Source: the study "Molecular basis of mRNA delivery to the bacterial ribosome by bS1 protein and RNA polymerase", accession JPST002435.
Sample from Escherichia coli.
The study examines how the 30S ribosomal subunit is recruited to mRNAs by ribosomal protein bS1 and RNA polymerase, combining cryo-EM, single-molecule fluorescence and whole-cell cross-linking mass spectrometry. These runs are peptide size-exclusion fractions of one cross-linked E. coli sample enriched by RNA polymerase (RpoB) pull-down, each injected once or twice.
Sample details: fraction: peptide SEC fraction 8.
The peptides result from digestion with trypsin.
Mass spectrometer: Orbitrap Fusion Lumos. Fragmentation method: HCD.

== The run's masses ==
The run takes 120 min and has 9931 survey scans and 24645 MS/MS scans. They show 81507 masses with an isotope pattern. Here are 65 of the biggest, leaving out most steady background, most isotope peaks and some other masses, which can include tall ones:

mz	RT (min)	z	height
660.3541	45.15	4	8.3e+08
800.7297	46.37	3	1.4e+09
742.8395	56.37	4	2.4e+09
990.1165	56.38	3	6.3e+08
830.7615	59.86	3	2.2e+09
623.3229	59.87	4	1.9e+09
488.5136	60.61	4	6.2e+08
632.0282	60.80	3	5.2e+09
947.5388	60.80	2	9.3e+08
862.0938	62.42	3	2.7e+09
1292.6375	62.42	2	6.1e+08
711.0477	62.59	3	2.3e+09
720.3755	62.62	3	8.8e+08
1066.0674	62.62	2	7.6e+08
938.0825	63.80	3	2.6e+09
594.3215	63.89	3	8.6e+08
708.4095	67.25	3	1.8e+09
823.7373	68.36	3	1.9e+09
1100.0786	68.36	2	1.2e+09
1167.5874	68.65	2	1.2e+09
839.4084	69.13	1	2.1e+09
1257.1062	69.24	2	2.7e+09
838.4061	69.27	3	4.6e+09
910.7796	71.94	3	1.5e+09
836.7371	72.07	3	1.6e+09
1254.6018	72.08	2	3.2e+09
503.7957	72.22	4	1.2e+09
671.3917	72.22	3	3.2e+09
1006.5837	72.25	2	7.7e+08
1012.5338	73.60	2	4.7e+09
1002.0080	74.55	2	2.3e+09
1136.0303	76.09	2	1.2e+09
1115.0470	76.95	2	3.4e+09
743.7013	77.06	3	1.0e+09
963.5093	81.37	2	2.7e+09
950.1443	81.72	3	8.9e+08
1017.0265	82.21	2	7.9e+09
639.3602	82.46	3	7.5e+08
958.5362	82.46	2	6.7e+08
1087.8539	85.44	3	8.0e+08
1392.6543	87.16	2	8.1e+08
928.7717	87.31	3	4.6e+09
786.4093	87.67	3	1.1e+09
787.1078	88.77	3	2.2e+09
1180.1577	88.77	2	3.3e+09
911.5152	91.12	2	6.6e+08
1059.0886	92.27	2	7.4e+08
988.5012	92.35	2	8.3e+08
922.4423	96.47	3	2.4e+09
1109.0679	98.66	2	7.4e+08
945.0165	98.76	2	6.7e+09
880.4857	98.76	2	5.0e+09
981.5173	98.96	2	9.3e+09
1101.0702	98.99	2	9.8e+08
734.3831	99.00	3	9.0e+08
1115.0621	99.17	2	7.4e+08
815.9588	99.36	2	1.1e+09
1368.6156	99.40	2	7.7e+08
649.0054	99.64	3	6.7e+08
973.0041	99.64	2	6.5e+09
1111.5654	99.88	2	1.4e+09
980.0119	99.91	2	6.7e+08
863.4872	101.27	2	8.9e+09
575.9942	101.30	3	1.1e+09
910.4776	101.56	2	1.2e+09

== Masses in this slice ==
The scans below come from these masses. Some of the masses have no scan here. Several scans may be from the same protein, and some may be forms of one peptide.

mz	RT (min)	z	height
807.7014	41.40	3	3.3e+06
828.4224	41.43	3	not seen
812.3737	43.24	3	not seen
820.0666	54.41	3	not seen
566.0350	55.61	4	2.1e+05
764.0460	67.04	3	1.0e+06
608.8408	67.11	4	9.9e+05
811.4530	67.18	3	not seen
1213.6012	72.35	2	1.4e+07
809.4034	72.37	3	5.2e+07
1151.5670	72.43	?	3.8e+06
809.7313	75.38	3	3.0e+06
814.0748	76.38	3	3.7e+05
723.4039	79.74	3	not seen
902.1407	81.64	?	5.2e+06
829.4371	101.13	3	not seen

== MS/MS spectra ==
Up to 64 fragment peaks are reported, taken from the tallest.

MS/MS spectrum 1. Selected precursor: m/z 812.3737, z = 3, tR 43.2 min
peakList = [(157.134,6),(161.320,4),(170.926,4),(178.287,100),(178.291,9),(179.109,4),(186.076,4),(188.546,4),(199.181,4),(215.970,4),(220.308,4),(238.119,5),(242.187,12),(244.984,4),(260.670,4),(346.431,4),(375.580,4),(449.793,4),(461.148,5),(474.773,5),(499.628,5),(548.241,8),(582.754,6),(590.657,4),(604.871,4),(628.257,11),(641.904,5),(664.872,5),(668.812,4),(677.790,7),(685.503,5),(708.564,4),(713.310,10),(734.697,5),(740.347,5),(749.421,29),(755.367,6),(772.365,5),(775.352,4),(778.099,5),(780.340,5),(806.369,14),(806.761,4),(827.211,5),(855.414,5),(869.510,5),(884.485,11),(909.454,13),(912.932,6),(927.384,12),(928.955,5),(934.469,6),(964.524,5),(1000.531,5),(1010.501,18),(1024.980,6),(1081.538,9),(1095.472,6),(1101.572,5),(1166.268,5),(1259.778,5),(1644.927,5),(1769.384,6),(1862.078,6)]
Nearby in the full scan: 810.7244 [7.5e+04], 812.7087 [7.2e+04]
Assignments:
m/z 548.241: b9++
m/z 628.257: b10++
m/z 677.790: b11++
m/z 713.310: b12++
m/z 806.369: prec-H2O+++
m/z 909.454: y8
m/z 927.384: b7
m/z 1010.501: y9
m/z 1081.538: y10
m/z 1095.472: b9
Leading candidate: LC(+57.02)EHC(+57.02)LNPAC(+57.02)VATC(+71.04)PSGAIYK
Confidence: 25%
From: Respiratory nitrate reductase 1 beta chain (narH, P11349), if the peptide is right

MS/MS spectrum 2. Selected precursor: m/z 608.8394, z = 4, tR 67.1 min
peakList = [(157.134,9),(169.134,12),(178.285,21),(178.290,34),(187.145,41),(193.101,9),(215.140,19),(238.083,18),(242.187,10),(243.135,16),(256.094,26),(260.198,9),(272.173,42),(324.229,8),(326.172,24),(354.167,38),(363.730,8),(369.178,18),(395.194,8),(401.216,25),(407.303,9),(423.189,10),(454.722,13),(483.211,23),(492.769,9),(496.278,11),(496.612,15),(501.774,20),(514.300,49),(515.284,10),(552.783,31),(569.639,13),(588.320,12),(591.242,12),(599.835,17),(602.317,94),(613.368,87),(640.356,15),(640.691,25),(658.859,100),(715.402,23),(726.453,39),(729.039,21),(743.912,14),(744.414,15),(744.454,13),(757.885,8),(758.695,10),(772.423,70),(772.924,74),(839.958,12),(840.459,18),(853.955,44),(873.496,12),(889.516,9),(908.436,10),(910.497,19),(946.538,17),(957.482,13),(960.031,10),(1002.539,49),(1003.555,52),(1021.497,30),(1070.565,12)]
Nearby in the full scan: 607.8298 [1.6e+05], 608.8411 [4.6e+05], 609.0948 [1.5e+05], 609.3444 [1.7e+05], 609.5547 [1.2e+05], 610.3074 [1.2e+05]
Assignments:
m/z 215.140: LE-CO internal
m/z 243.135: LE internal
m/z 272.173: y2
m/z 363.730: y6++
m/z 401.216: y3
m/z 454.722: b8++
m/z 496.278: b14+++
m/z 496.612: b14+++ M+1
m/z 514.300: y4
m/z 515.284: b15+++
m/z 552.783: b10++
m/z 569.639: b16+++
m/z 602.317: b11++
m/z 613.368: y5
m/z 640.356: b18+++
m/z 640.691: b18+++ M+1
m/z 658.859: b12++
m/z 715.402: b13++
m/z 726.453: y6
m/z 743.912: b14++
m/z 744.414: b14++ M+1
m/z 772.423: b15++
m/z 772.924: b15++ M+1
m/z 853.955: b16++
m/z 889.516: y7
m/z 908.436: b8
m/z 910.497: b17++
m/z 946.538: y8
m/z 960.031: b18++
m/z 1003.555: y9
Leading candidate: RDLNNHSAPVVLLGGYIVLEPR
Confidence: 90%
From: Deoxyribose operon repressor (deoR, P0ACK7)

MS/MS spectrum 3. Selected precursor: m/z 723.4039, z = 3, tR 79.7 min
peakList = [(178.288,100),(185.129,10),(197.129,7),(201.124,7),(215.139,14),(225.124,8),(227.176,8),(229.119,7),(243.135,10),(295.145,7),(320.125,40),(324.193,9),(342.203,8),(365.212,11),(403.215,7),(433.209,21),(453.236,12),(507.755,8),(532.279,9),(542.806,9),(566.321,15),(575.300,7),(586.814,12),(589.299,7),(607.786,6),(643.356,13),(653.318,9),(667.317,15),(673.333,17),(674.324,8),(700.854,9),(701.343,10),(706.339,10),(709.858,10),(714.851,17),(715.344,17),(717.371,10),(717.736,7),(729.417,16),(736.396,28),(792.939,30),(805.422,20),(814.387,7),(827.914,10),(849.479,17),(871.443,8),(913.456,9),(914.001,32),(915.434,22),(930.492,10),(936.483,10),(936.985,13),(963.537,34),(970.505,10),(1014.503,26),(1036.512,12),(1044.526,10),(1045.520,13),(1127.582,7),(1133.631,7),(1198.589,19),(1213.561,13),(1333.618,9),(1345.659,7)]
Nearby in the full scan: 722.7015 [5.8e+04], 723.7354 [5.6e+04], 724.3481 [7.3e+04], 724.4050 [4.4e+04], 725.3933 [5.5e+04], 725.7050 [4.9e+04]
Assignments: none
Leading candidate: not identified

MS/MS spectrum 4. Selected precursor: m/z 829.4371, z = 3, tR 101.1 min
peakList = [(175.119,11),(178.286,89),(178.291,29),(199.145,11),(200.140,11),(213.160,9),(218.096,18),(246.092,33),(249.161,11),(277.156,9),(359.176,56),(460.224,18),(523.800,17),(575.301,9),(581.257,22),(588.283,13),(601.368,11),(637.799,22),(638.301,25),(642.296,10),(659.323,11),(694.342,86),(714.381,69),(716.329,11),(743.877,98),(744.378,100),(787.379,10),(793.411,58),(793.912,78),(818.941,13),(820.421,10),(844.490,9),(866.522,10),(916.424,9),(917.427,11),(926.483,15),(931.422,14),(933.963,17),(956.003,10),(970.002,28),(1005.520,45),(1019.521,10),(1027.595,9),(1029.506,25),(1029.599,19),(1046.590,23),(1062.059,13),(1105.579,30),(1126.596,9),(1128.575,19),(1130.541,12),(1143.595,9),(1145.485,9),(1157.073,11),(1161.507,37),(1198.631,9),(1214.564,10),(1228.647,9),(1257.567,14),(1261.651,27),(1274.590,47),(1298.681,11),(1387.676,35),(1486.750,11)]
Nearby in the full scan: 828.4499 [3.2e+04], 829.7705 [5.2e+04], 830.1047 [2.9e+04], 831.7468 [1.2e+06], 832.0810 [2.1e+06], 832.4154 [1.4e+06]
Assignments:
m/z 175.119: y1
m/z 249.161: a2
m/z 277.156: b2
m/z 818.941: y15++
m/z 866.522: y8
m/z 926.483: y17++
m/z 970.002: y18++
m/z 1005.520: y19++
m/z 1062.059: y20++
m/z 1105.579: y21++
Leading candidate: LYSIASSQAEVENEVHVTVGVVR
Confidence: 90%
From: Sulfite reductase [NADPH] flavoprotein alpha-component (cysJ, P38038)

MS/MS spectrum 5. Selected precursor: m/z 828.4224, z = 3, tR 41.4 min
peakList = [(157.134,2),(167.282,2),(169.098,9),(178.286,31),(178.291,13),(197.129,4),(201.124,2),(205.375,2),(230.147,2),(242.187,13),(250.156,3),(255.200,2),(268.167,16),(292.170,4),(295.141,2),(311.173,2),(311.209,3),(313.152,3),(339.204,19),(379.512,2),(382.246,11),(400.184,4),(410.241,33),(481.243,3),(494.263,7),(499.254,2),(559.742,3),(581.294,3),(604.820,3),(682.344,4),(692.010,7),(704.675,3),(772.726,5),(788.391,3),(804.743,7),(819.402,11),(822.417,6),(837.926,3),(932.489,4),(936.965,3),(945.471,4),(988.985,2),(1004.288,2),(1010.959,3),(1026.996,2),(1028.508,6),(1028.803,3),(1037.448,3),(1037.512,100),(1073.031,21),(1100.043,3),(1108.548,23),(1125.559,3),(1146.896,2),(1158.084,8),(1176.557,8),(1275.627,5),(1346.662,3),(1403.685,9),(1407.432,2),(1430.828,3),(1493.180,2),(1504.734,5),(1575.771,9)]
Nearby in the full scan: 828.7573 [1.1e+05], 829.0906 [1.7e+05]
Assignments:
m/z 169.098: b2
m/z 197.129: PV internal
m/z 250.156: b3-H2O
m/z 268.167: b3
m/z 295.141: PSQ-H2O internal
m/z 311.209: a4
m/z 313.152: PSQ internal
m/z 339.204: b4
m/z 382.246: a5
m/z 400.184: PSQS internal
m/z 410.241: b5
m/z 481.243: EIHT internal
m/z 494.263: y4
m/z 499.254: PSQSV internal
m/z 581.294: y5
m/z 682.344: y6
m/z 788.391: y15++
m/z 804.743: y24+++
m/z 819.402: y7
m/z 822.417: prec-H2O+++
m/z 837.926: y16++
m/z 932.489: y8
m/z 945.471: y18++
m/z 988.985: y19++
m/z 1028.508: y20-H2O++
m/z 1037.512: y20++
m/z 1073.031: y21++
m/z 1100.043: y22-NH3++
m/z 1108.548: y22++
m/z 1125.559: b23++
m/z 1158.084: y23++
m/z 1176.557: y10
m/z 1275.627: y11
m/z 1346.662: y12
m/z 1403.685: y13
m/z 1504.734: y14
m/z 1575.771: y15
Leading candidate: APVAAPSQSVATGAVN(+0.98)EIHTSPYSK
Confidence: 95%
From: Sulfite reductase [NADPH] flavoprotein alpha-component (cysJ, P38038)

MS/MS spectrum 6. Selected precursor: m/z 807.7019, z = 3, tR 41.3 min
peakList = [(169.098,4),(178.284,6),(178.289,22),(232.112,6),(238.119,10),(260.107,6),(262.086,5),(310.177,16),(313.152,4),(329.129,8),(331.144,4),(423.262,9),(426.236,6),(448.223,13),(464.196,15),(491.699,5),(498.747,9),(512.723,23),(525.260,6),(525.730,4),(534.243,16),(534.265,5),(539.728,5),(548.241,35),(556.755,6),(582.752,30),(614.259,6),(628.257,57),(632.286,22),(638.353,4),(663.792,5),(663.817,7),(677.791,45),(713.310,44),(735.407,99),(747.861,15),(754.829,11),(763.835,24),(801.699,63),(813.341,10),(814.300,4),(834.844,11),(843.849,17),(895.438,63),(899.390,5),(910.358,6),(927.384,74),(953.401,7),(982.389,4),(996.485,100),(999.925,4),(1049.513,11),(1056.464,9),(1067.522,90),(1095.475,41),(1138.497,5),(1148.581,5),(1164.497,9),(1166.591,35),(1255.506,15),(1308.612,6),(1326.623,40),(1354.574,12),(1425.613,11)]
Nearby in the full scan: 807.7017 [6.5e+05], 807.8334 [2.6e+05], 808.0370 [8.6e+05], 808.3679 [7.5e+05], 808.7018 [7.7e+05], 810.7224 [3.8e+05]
Assignments:
m/z 169.098: PA internal
m/z 232.112: C(+57.02)V-CO internal
m/z 260.107: C(+57.02)V internal
m/z 262.086: TC(+57.02) internal
m/z 310.177: y2
m/z 313.152: PSGA internal
m/z 329.129: PAC(+57.02) internal
m/z 331.144: AC(+57.02)V internal
m/z 423.262: y3
m/z 426.236: PSGAI internal
m/z 448.223: y8++
m/z 464.196: b7++
m/z 498.747: y9++
m/z 512.723: b8++
m/z 525.260: y10-H2O++
m/z 534.265: y10++
m/z 539.728: b9-NH3++
m/z 548.241: b9++
m/z 628.257: b10++
m/z 638.353: y6
m/z 663.817: y12++
m/z 677.791: b11++
m/z 713.310: b12++
m/z 735.407: y7
m/z 747.861: y14++
m/z 754.829: b13-H2O++
m/z 763.835: b13++
m/z 801.699: prec-H2O+++
m/z 813.341: b6
m/z 834.844: b14-H2O++
m/z 843.849: b14++
m/z 895.438: y8
m/z 899.390: a7
m/z 910.358: b7-NH3
m/z 927.384: b7
m/z 996.485: y9
m/z 999.925: b18++
m/z 1049.513: y10-H2O
m/z 1056.464: b19++
m/z 1067.522: y10
m/z 1095.475: b9
m/z 1148.581: y11-H2O
m/z 1166.591: y11
m/z 1255.506: b10
m/z 1308.612: y12-H2O
m/z 1326.623: y12
m/z 1354.574: b11
m/z 1425.613: b12
Leading candidate: LC(+57.02)EHC(+57.02)LNPAC(+57.02)VATC(+57.02)PSGAIYK
Confidence: 99%
From: Respiratory nitrate reductase 1 beta chain (narH, P11349)

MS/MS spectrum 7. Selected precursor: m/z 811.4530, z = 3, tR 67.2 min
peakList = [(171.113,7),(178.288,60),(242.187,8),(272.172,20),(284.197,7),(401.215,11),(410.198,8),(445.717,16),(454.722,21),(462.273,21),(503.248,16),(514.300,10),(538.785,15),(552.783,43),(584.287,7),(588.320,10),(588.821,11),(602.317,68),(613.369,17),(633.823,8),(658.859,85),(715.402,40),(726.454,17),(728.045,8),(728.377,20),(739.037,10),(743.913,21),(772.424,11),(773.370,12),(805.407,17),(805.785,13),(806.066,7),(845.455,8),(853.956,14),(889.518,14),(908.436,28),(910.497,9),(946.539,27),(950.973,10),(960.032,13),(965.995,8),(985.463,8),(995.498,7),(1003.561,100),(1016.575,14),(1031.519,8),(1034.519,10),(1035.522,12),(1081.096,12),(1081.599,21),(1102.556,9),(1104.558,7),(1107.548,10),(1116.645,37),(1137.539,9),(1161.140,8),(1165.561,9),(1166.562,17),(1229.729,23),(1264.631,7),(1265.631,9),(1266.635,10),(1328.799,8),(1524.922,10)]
The same neutral mass as scan 2, in a different charge state and at about the same time. Recurring here: that scan's y2, y3, y4, y5, y6, y7, y8 and y9.
Assignments:
m/z 171.113: LG internal
m/z 272.172: y2
m/z 284.197: LLG internal
m/z 401.215: y3
m/z 410.198: b7-H2O++
m/z 445.717: b8-H2O++
m/z 454.722: b8++
m/z 503.248: b9++
m/z 514.300: y4
m/z 552.783: b10++
m/z 602.317: b11++
m/z 613.369: y5
m/z 658.859: b12++
m/z 715.402: b13++
m/z 726.454: y6
m/z 743.913: b14++
m/z 772.424: b15++
m/z 805.785: prec-NH3+++
m/z 853.956: b16++
m/z 889.518: y7
m/z 908.436: b8
m/z 910.497: b17++
m/z 946.539: y8
m/z 960.032: b18++
m/z 1003.561: y9
m/z 1016.575: b19++
m/z 1081.096: b20++
m/z 1081.599: b20++ M+1
m/z 1104.558: b10
m/z 1116.645: y10
m/z 1229.729: y11
m/z 1328.799: y12
m/z 1524.922: y14
Leading candidate: RDLNNHSAPVVLLGGYIVLEPR
Confidence: 99%
From: Deoxyribose operon repressor (deoR, P0ACK7)
Probably co-isolated: EHLGLC(+57.02)QASAVVMTQDDLPFAK, charge 3, m/z 810.73; its peaks: y4 462.273, y7 805.407, y9 1034.519, y10 1165.561, b11 1166.562, y11 1264.631, b12 1265.631

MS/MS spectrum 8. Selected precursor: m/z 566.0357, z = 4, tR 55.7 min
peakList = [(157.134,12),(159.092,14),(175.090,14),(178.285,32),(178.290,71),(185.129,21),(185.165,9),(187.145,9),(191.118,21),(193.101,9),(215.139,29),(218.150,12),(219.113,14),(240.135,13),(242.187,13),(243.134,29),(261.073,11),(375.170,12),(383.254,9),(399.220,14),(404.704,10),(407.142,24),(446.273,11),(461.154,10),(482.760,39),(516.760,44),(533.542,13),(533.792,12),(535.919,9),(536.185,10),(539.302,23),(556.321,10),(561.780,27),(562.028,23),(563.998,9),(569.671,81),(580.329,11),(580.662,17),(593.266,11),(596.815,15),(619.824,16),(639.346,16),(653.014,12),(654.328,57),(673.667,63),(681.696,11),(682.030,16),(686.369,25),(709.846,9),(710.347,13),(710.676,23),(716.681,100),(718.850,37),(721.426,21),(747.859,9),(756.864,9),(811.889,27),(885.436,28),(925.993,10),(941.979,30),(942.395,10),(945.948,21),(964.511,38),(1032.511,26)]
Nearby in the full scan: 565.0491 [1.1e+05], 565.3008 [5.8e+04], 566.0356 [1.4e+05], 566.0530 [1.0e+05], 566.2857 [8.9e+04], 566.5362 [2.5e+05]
Assignments:
m/z 157.134: LA-CO internal
m/z 159.092: imm W
m/z 185.129: LA internal
m/z 215.139: a2
m/z 218.150: y2
m/z 242.187: KL internal
m/z 243.134: b2
m/z 404.704: b7-NH3++
m/z 482.760: y9++
m/z 539.302: y10++
m/z 561.780: prec-NH3++++
m/z 562.028: prec-NH3++++ M+1
m/z 596.815: y11++
m/z 639.346: b6
m/z 654.328: y12++
m/z 673.667: y18+++
m/z 709.846: y13-H2O++
m/z 710.347: y13-H2O++ M+1
m/z 716.681: y19+++
m/z 718.850: y13++
m/z 721.426: y6
m/z 811.889: y14++
m/z 945.948: y17++
m/z 964.511: y9
Leading candidate: IEKGPNWEDDLGGEFDKLAK
Confidence: 99%
From: Respiratory nitrate reductase 1 beta chain (narH, P11349)

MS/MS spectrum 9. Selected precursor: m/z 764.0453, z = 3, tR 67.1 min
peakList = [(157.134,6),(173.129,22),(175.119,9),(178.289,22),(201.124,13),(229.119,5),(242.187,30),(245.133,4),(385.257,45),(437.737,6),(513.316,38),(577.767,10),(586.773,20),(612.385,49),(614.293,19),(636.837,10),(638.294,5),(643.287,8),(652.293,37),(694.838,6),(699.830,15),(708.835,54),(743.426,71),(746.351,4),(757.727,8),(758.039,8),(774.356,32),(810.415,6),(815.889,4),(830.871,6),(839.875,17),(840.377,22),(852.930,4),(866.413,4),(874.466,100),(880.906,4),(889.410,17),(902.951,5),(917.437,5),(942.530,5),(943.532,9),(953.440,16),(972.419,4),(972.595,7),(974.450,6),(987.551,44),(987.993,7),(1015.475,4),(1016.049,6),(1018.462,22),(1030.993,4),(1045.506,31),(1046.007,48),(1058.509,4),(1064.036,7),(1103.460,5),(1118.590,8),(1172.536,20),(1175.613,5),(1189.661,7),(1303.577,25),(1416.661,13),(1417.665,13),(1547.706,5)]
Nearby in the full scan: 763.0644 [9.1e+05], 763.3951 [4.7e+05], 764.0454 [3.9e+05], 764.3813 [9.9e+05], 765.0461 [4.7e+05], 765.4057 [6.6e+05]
Assignments:
m/z 173.129: a2
m/z 175.119: y1
m/z 201.124: b2
m/z 245.133: ML internal
m/z 385.257: y3
m/z 437.737: y7++
m/z 513.316: y4
m/z 577.767: b12-H2O++
m/z 586.773: b12++
m/z 612.385: y5
m/z 636.837: y11++
m/z 643.287: b13-H2O++
m/z 652.293: b13++
m/z 699.830: b14-H2O++
m/z 708.835: b14++
m/z 743.426: y6
m/z 758.039: prec-H2O+++
m/z 774.356: b15++
m/z 830.871: b16-H2O++
m/z 839.875: b16++
m/z 840.377: b16++ M+1
m/z 874.466: y7
m/z 889.410: b17++
m/z 953.440: b18++
m/z 987.551: y8
m/z 987.993: y18++
m/z 1018.462: b10
m/z 1045.506: y19++
m/z 1046.007: y19++ M+1
m/z 1058.509: b20++
m/z 1118.590: y9
m/z 1172.536: b12
m/z 1175.613: y10
m/z 1303.577: b13
m/z 1416.661: b14
m/z 1417.665: b14 M+1
m/z 1547.706: b15
Leading candidate: TVDDRPYGGGPGMLMMVQPLR
Confidence: 99%
From: tRNA (guanine-N(1)-)-methyltransferase (trmD, P0A875)

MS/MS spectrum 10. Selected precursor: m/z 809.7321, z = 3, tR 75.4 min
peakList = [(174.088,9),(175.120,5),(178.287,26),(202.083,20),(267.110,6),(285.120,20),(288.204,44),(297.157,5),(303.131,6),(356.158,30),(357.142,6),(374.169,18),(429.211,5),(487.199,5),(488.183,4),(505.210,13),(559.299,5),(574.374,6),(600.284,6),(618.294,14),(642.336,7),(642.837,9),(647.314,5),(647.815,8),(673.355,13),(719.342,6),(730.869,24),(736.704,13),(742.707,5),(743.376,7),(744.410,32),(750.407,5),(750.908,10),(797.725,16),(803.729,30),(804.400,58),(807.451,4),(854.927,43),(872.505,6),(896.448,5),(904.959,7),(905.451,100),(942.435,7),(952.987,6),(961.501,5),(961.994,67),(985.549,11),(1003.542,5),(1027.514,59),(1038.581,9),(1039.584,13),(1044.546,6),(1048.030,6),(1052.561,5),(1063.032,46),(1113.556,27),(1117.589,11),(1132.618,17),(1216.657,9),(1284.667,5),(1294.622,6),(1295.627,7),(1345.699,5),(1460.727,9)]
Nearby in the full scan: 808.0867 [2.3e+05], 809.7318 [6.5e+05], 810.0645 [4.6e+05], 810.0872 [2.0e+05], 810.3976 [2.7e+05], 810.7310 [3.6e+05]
Assignments:
m/z 174.088: a2
m/z 175.120: y1
m/z 202.083: b2
m/z 285.120: b3-H2O
m/z 288.204: y2
m/z 303.131: b3
m/z 356.158: b4-H2O
m/z 357.142: b4-NH3
m/z 374.169: b4
m/z 487.199: b5-H2O
m/z 488.183: b5-NH3
m/z 505.210: b5
m/z 559.299: y9++
m/z 600.284: b6-H2O
m/z 618.294: b6
m/z 673.355: y11++
m/z 719.342: b7
m/z 730.869: y12++
m/z 742.707: y19+++
m/z 744.410: y6
m/z 803.729: prec-H2O+++
m/z 804.400: y13++
m/z 854.927: y14++
m/z 872.505: y7
m/z 896.448: y15-H2O++
m/z 905.451: y15++
m/z 952.987: y16-H2O++
m/z 961.994: y16++
m/z 1003.542: y8
m/z 1027.514: y17++
m/z 1063.032: y18++
m/z 1113.556: y19++
m/z 1117.589: y9
m/z 1216.657: y10
m/z 1345.699: y11
m/z 1460.727: y12
Leading candidate: NSTAMLTTFN(+0.98)EVNMKPIMDLR
Confidence: 99%
From: Dihydrolipoyllysine-residue succinyltransferase component of 2-oxoglutarate dehydrogenase complex (sucB, P0AFG7)

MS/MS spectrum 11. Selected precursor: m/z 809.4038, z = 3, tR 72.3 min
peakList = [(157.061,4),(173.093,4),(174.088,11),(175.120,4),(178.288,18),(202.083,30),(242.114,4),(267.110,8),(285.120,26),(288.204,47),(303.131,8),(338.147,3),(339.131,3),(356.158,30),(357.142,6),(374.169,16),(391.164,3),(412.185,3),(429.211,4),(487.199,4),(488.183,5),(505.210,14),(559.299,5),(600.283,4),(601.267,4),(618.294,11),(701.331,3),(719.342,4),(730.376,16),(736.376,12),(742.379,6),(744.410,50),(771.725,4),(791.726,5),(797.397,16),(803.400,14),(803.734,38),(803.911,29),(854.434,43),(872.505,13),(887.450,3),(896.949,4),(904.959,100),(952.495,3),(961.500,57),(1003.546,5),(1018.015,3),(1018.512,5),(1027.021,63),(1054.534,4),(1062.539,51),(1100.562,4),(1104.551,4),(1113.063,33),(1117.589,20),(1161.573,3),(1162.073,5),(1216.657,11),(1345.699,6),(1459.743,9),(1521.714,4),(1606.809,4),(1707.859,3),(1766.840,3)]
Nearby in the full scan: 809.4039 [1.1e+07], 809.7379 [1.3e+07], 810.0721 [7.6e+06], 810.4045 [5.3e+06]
Against scan 10, the neutral mass is about 0.98 Da lighter. Recurring here: scan 10's y2, y6, y7, y8, y9, y9++, y10 and y11. Shifted by that mass, divided by the ion's charge: scan 10's y12 to 1459.743, y12++ to 730.376, y13++ to 803.911, y14++ to 854.434, y15++ to 904.959.
Assignments:
m/z 173.093: TA internal
m/z 174.088: a2
m/z 175.120: y1
m/z 202.083: b2
m/z 285.120: b3-H2O
m/z 288.204: y2
m/z 303.131: b3
m/z 356.158: b4-H2O
m/z 357.142: b4-NH3
m/z 374.169: b4
m/z 391.164: FNE internal
m/z 487.199: b5-H2O
m/z 488.183: b5-NH3
m/z 505.210: b5
m/z 559.299: y9++
m/z 600.283: b6-H2O
m/z 601.267: b6-NH3
m/z 618.294: b6
m/z 701.331: b7-H2O
m/z 719.342: b7
m/z 730.376: y12++
m/z 742.379: y19+++
m/z 744.410: y6
m/z 803.400: prec-H2O+++
m/z 803.734: prec-NH3+++
m/z 803.911: y13++
m/z 854.434: y14++
m/z 872.505: y7
m/z 904.959: y15++
m/z 952.495: y16-H2O++
m/z 961.500: y16++
m/z 1003.546: y8
m/z 1018.015: y17-H2O++
m/z 1018.512: y17-NH3++
m/z 1027.021: y17++
m/z 1062.539: y18++
m/z 1100.562: y9-NH3
m/z 1104.551: y19-NH3++
m/z 1113.063: y19++
m/z 1117.589: y9
m/z 1216.657: y10
m/z 1345.699: y11
m/z 1459.743: y12
m/z 1606.809: y13
m/z 1707.859: y14
Leading candidate: NSTAMLTTFNEVNMKPIMDLR
Confidence: 99%
From: Dihydrolipoyllysine-residue succinyltransferase component of 2-oxoglutarate dehydrogenase complex (sucB, P0AFG7)

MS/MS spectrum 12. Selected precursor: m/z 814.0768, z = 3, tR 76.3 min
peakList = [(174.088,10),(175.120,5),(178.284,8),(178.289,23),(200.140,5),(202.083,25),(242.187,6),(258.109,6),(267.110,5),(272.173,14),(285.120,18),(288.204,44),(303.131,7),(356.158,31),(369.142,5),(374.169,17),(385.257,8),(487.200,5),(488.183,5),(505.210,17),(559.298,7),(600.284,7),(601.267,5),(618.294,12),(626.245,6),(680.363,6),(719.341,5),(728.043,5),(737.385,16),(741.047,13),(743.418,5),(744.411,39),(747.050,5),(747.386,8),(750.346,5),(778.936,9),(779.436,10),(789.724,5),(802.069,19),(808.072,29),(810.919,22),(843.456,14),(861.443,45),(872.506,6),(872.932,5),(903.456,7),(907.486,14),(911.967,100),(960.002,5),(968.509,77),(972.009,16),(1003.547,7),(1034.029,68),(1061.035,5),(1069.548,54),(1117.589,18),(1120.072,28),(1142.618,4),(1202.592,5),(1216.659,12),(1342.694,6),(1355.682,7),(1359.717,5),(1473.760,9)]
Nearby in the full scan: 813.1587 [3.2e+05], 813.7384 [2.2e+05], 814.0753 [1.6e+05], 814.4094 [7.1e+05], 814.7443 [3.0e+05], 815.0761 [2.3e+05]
Against scan 11, this peptide measures about 14.02 Da heavier. Recurring here: that scan's y1, y2, y6, y7, y8, y9, y9++ and y10. Moved by the same mass, divided by the ion's charge: that scan's y11 to 1359.717, y12 to 1473.760, y12++ to 737.385, y13++ to 810.919, y14++ to 861.443.
Assignments:
m/z 174.088: a2
m/z 175.120: y1
m/z 202.083: b2
m/z 258.109: NE(+14.02) internal
m/z 285.120: b3-H2O
m/z 288.204: y2
m/z 303.131: b3
m/z 356.158: b4-H2O
m/z 374.169: b4
m/z 487.200: b5-H2O
m/z 488.183: b5-NH3
m/z 505.210: b5
m/z 559.298: y9++
m/z 600.284: b6-H2O
m/z 601.267: b6-NH3
m/z 618.294: b6
m/z 680.363: y11++
m/z 719.341: b7
m/z 737.385: y12++
m/z 744.411: y6
m/z 747.050: y19+++
m/z 747.386: y19+++ M+1
m/z 808.072: prec-H2O+++
m/z 810.919: y13++
m/z 861.443: y14++
m/z 872.506: y7
m/z 903.456: y15-NH3++
m/z 911.967: y15++
m/z 960.002: y16-NH3++
m/z 968.509: y16++
m/z 1003.547: y8
m/z 1034.029: y17++
m/z 1061.035: y18-NH3++
m/z 1069.548: y18++
m/z 1117.589: y9
m/z 1120.072: y19++
m/z 1216.659: y10
m/z 1342.694: y11-NH3
m/z 1359.717: y11
m/z 1473.760: y12
Leading candidate: NSTAMLTTFNE(+14.02)VNMKPIMDLR
Confidence: 90%
From: Dihydrolipoyllysine-residue succinyltransferase component of 2-oxoglutarate dehydrogenase complex (sucB, P0AFG7)

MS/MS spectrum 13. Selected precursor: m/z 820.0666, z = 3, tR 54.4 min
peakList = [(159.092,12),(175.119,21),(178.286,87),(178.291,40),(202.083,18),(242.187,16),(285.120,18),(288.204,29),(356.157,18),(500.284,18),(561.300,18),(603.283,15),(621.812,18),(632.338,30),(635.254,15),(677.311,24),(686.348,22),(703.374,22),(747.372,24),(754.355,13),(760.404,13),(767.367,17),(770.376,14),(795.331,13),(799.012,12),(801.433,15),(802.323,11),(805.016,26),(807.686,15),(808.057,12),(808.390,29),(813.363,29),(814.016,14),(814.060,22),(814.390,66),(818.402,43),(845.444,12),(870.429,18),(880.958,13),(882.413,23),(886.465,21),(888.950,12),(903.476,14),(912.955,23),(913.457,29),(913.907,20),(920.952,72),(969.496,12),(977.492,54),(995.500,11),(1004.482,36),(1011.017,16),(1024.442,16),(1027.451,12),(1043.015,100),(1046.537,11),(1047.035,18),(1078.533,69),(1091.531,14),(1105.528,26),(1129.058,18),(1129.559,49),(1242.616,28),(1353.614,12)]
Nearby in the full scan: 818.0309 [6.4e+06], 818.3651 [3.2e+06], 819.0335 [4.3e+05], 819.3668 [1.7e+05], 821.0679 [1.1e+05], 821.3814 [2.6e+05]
Against scan 11, the neutral mass is about 31.99 Da heavier. Recurring here: that scan's b2, y1 and y2. Shifted by that mass, divided by the ion's charge: that scan's y14++ to 870.429, y15++ to 920.952, y16++ to 977.492, y17++ to 1043.015, y18++ to 1078.533.
Assignments:
m/z 175.119: y1
m/z 202.083: b2
m/z 285.120: b3-H2O
m/z 288.204: y2
m/z 356.157: b4-H2O
m/z 760.404: y6
m/z 814.060: prec-H2O+++
m/z 814.390: prec-NH3+++
m/z 870.429: y14++
m/z 888.950: y15-CH4SO++
m/z 920.952: y15++
m/z 977.492: y16++
m/z 1011.017: y17-CH4SO++
m/z 1043.015: y17++
m/z 1046.537: y18-CH4SO++
m/z 1047.035: y18-CH4SO++ M+1
m/z 1078.533: y18++
m/z 1129.058: y19++
Leading candidate: NSTAMLTTFNEVNM(+15.99)KPIM(+15.99)DLR
Confidence: 90%
From: Dihydrolipoyllysine-residue succinyltransferase component of 2-oxoglutarate dehydrogenase complex (sucB, P0AFG7)

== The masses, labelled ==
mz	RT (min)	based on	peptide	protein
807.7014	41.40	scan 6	LC(+57.02)EHC(+57.02)LNPAC(+57.02)VATC(+57.02)PSGAIYK	narH
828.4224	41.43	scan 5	APVAAPSQSVATGAVN(+0.98)EIHTSPYSK	cysJ
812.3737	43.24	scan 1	LC(+57.02)EHC(+57.02)LNPAC(+57.02)VATC(+71.04)PSGAIYK (only a guess)	narH, if the peptide is right
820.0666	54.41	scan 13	NSTAMLTTFNEVNM(+15.99)KPIM(+15.99)DLR	sucB
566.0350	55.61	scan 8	IEKGPNWEDDLGGEFDKLAK	narH
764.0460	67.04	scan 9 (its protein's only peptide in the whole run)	TVDDRPYGGGPGMLMMVQPLR	trmD (rests on one peptide)
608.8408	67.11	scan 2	RDLNNHSAPVVLLGGYIVLEPR	deoR
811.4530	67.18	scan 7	RDLNNHSAPVVLLGGYIVLEPR	deoR
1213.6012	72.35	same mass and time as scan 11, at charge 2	NSTAMLTTFNEVNMKPIMDLR	sucB
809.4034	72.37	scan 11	NSTAMLTTFNEVNMKPIMDLR	sucB
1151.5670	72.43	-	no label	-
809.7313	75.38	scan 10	NSTAMLTTFN(+0.98)EVNMKPIMDLR	sucB
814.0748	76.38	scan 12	NSTAMLTTFNE(+14.02)VNMKPIMDLR	sucB
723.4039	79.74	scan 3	no label	-
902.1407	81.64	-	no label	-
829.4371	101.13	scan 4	LYSIASSQAEVENEVHVTVGVVR	cysJ

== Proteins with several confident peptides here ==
- Scans 4 and 5: 2 peptides of Sulfite reductase [NADPH] flavoprotein alpha-component (cysJ, P38038). These scans cover residues 209-233 and 387-409 of its 599 residues.
- Scans 6 and 8: 2 peptides of Respiratory nitrate reductase 1 beta chain (narH, P11349). These scans cover residues 138-157 and 183-203 of its 512 residues. Scan 1 may belong here too.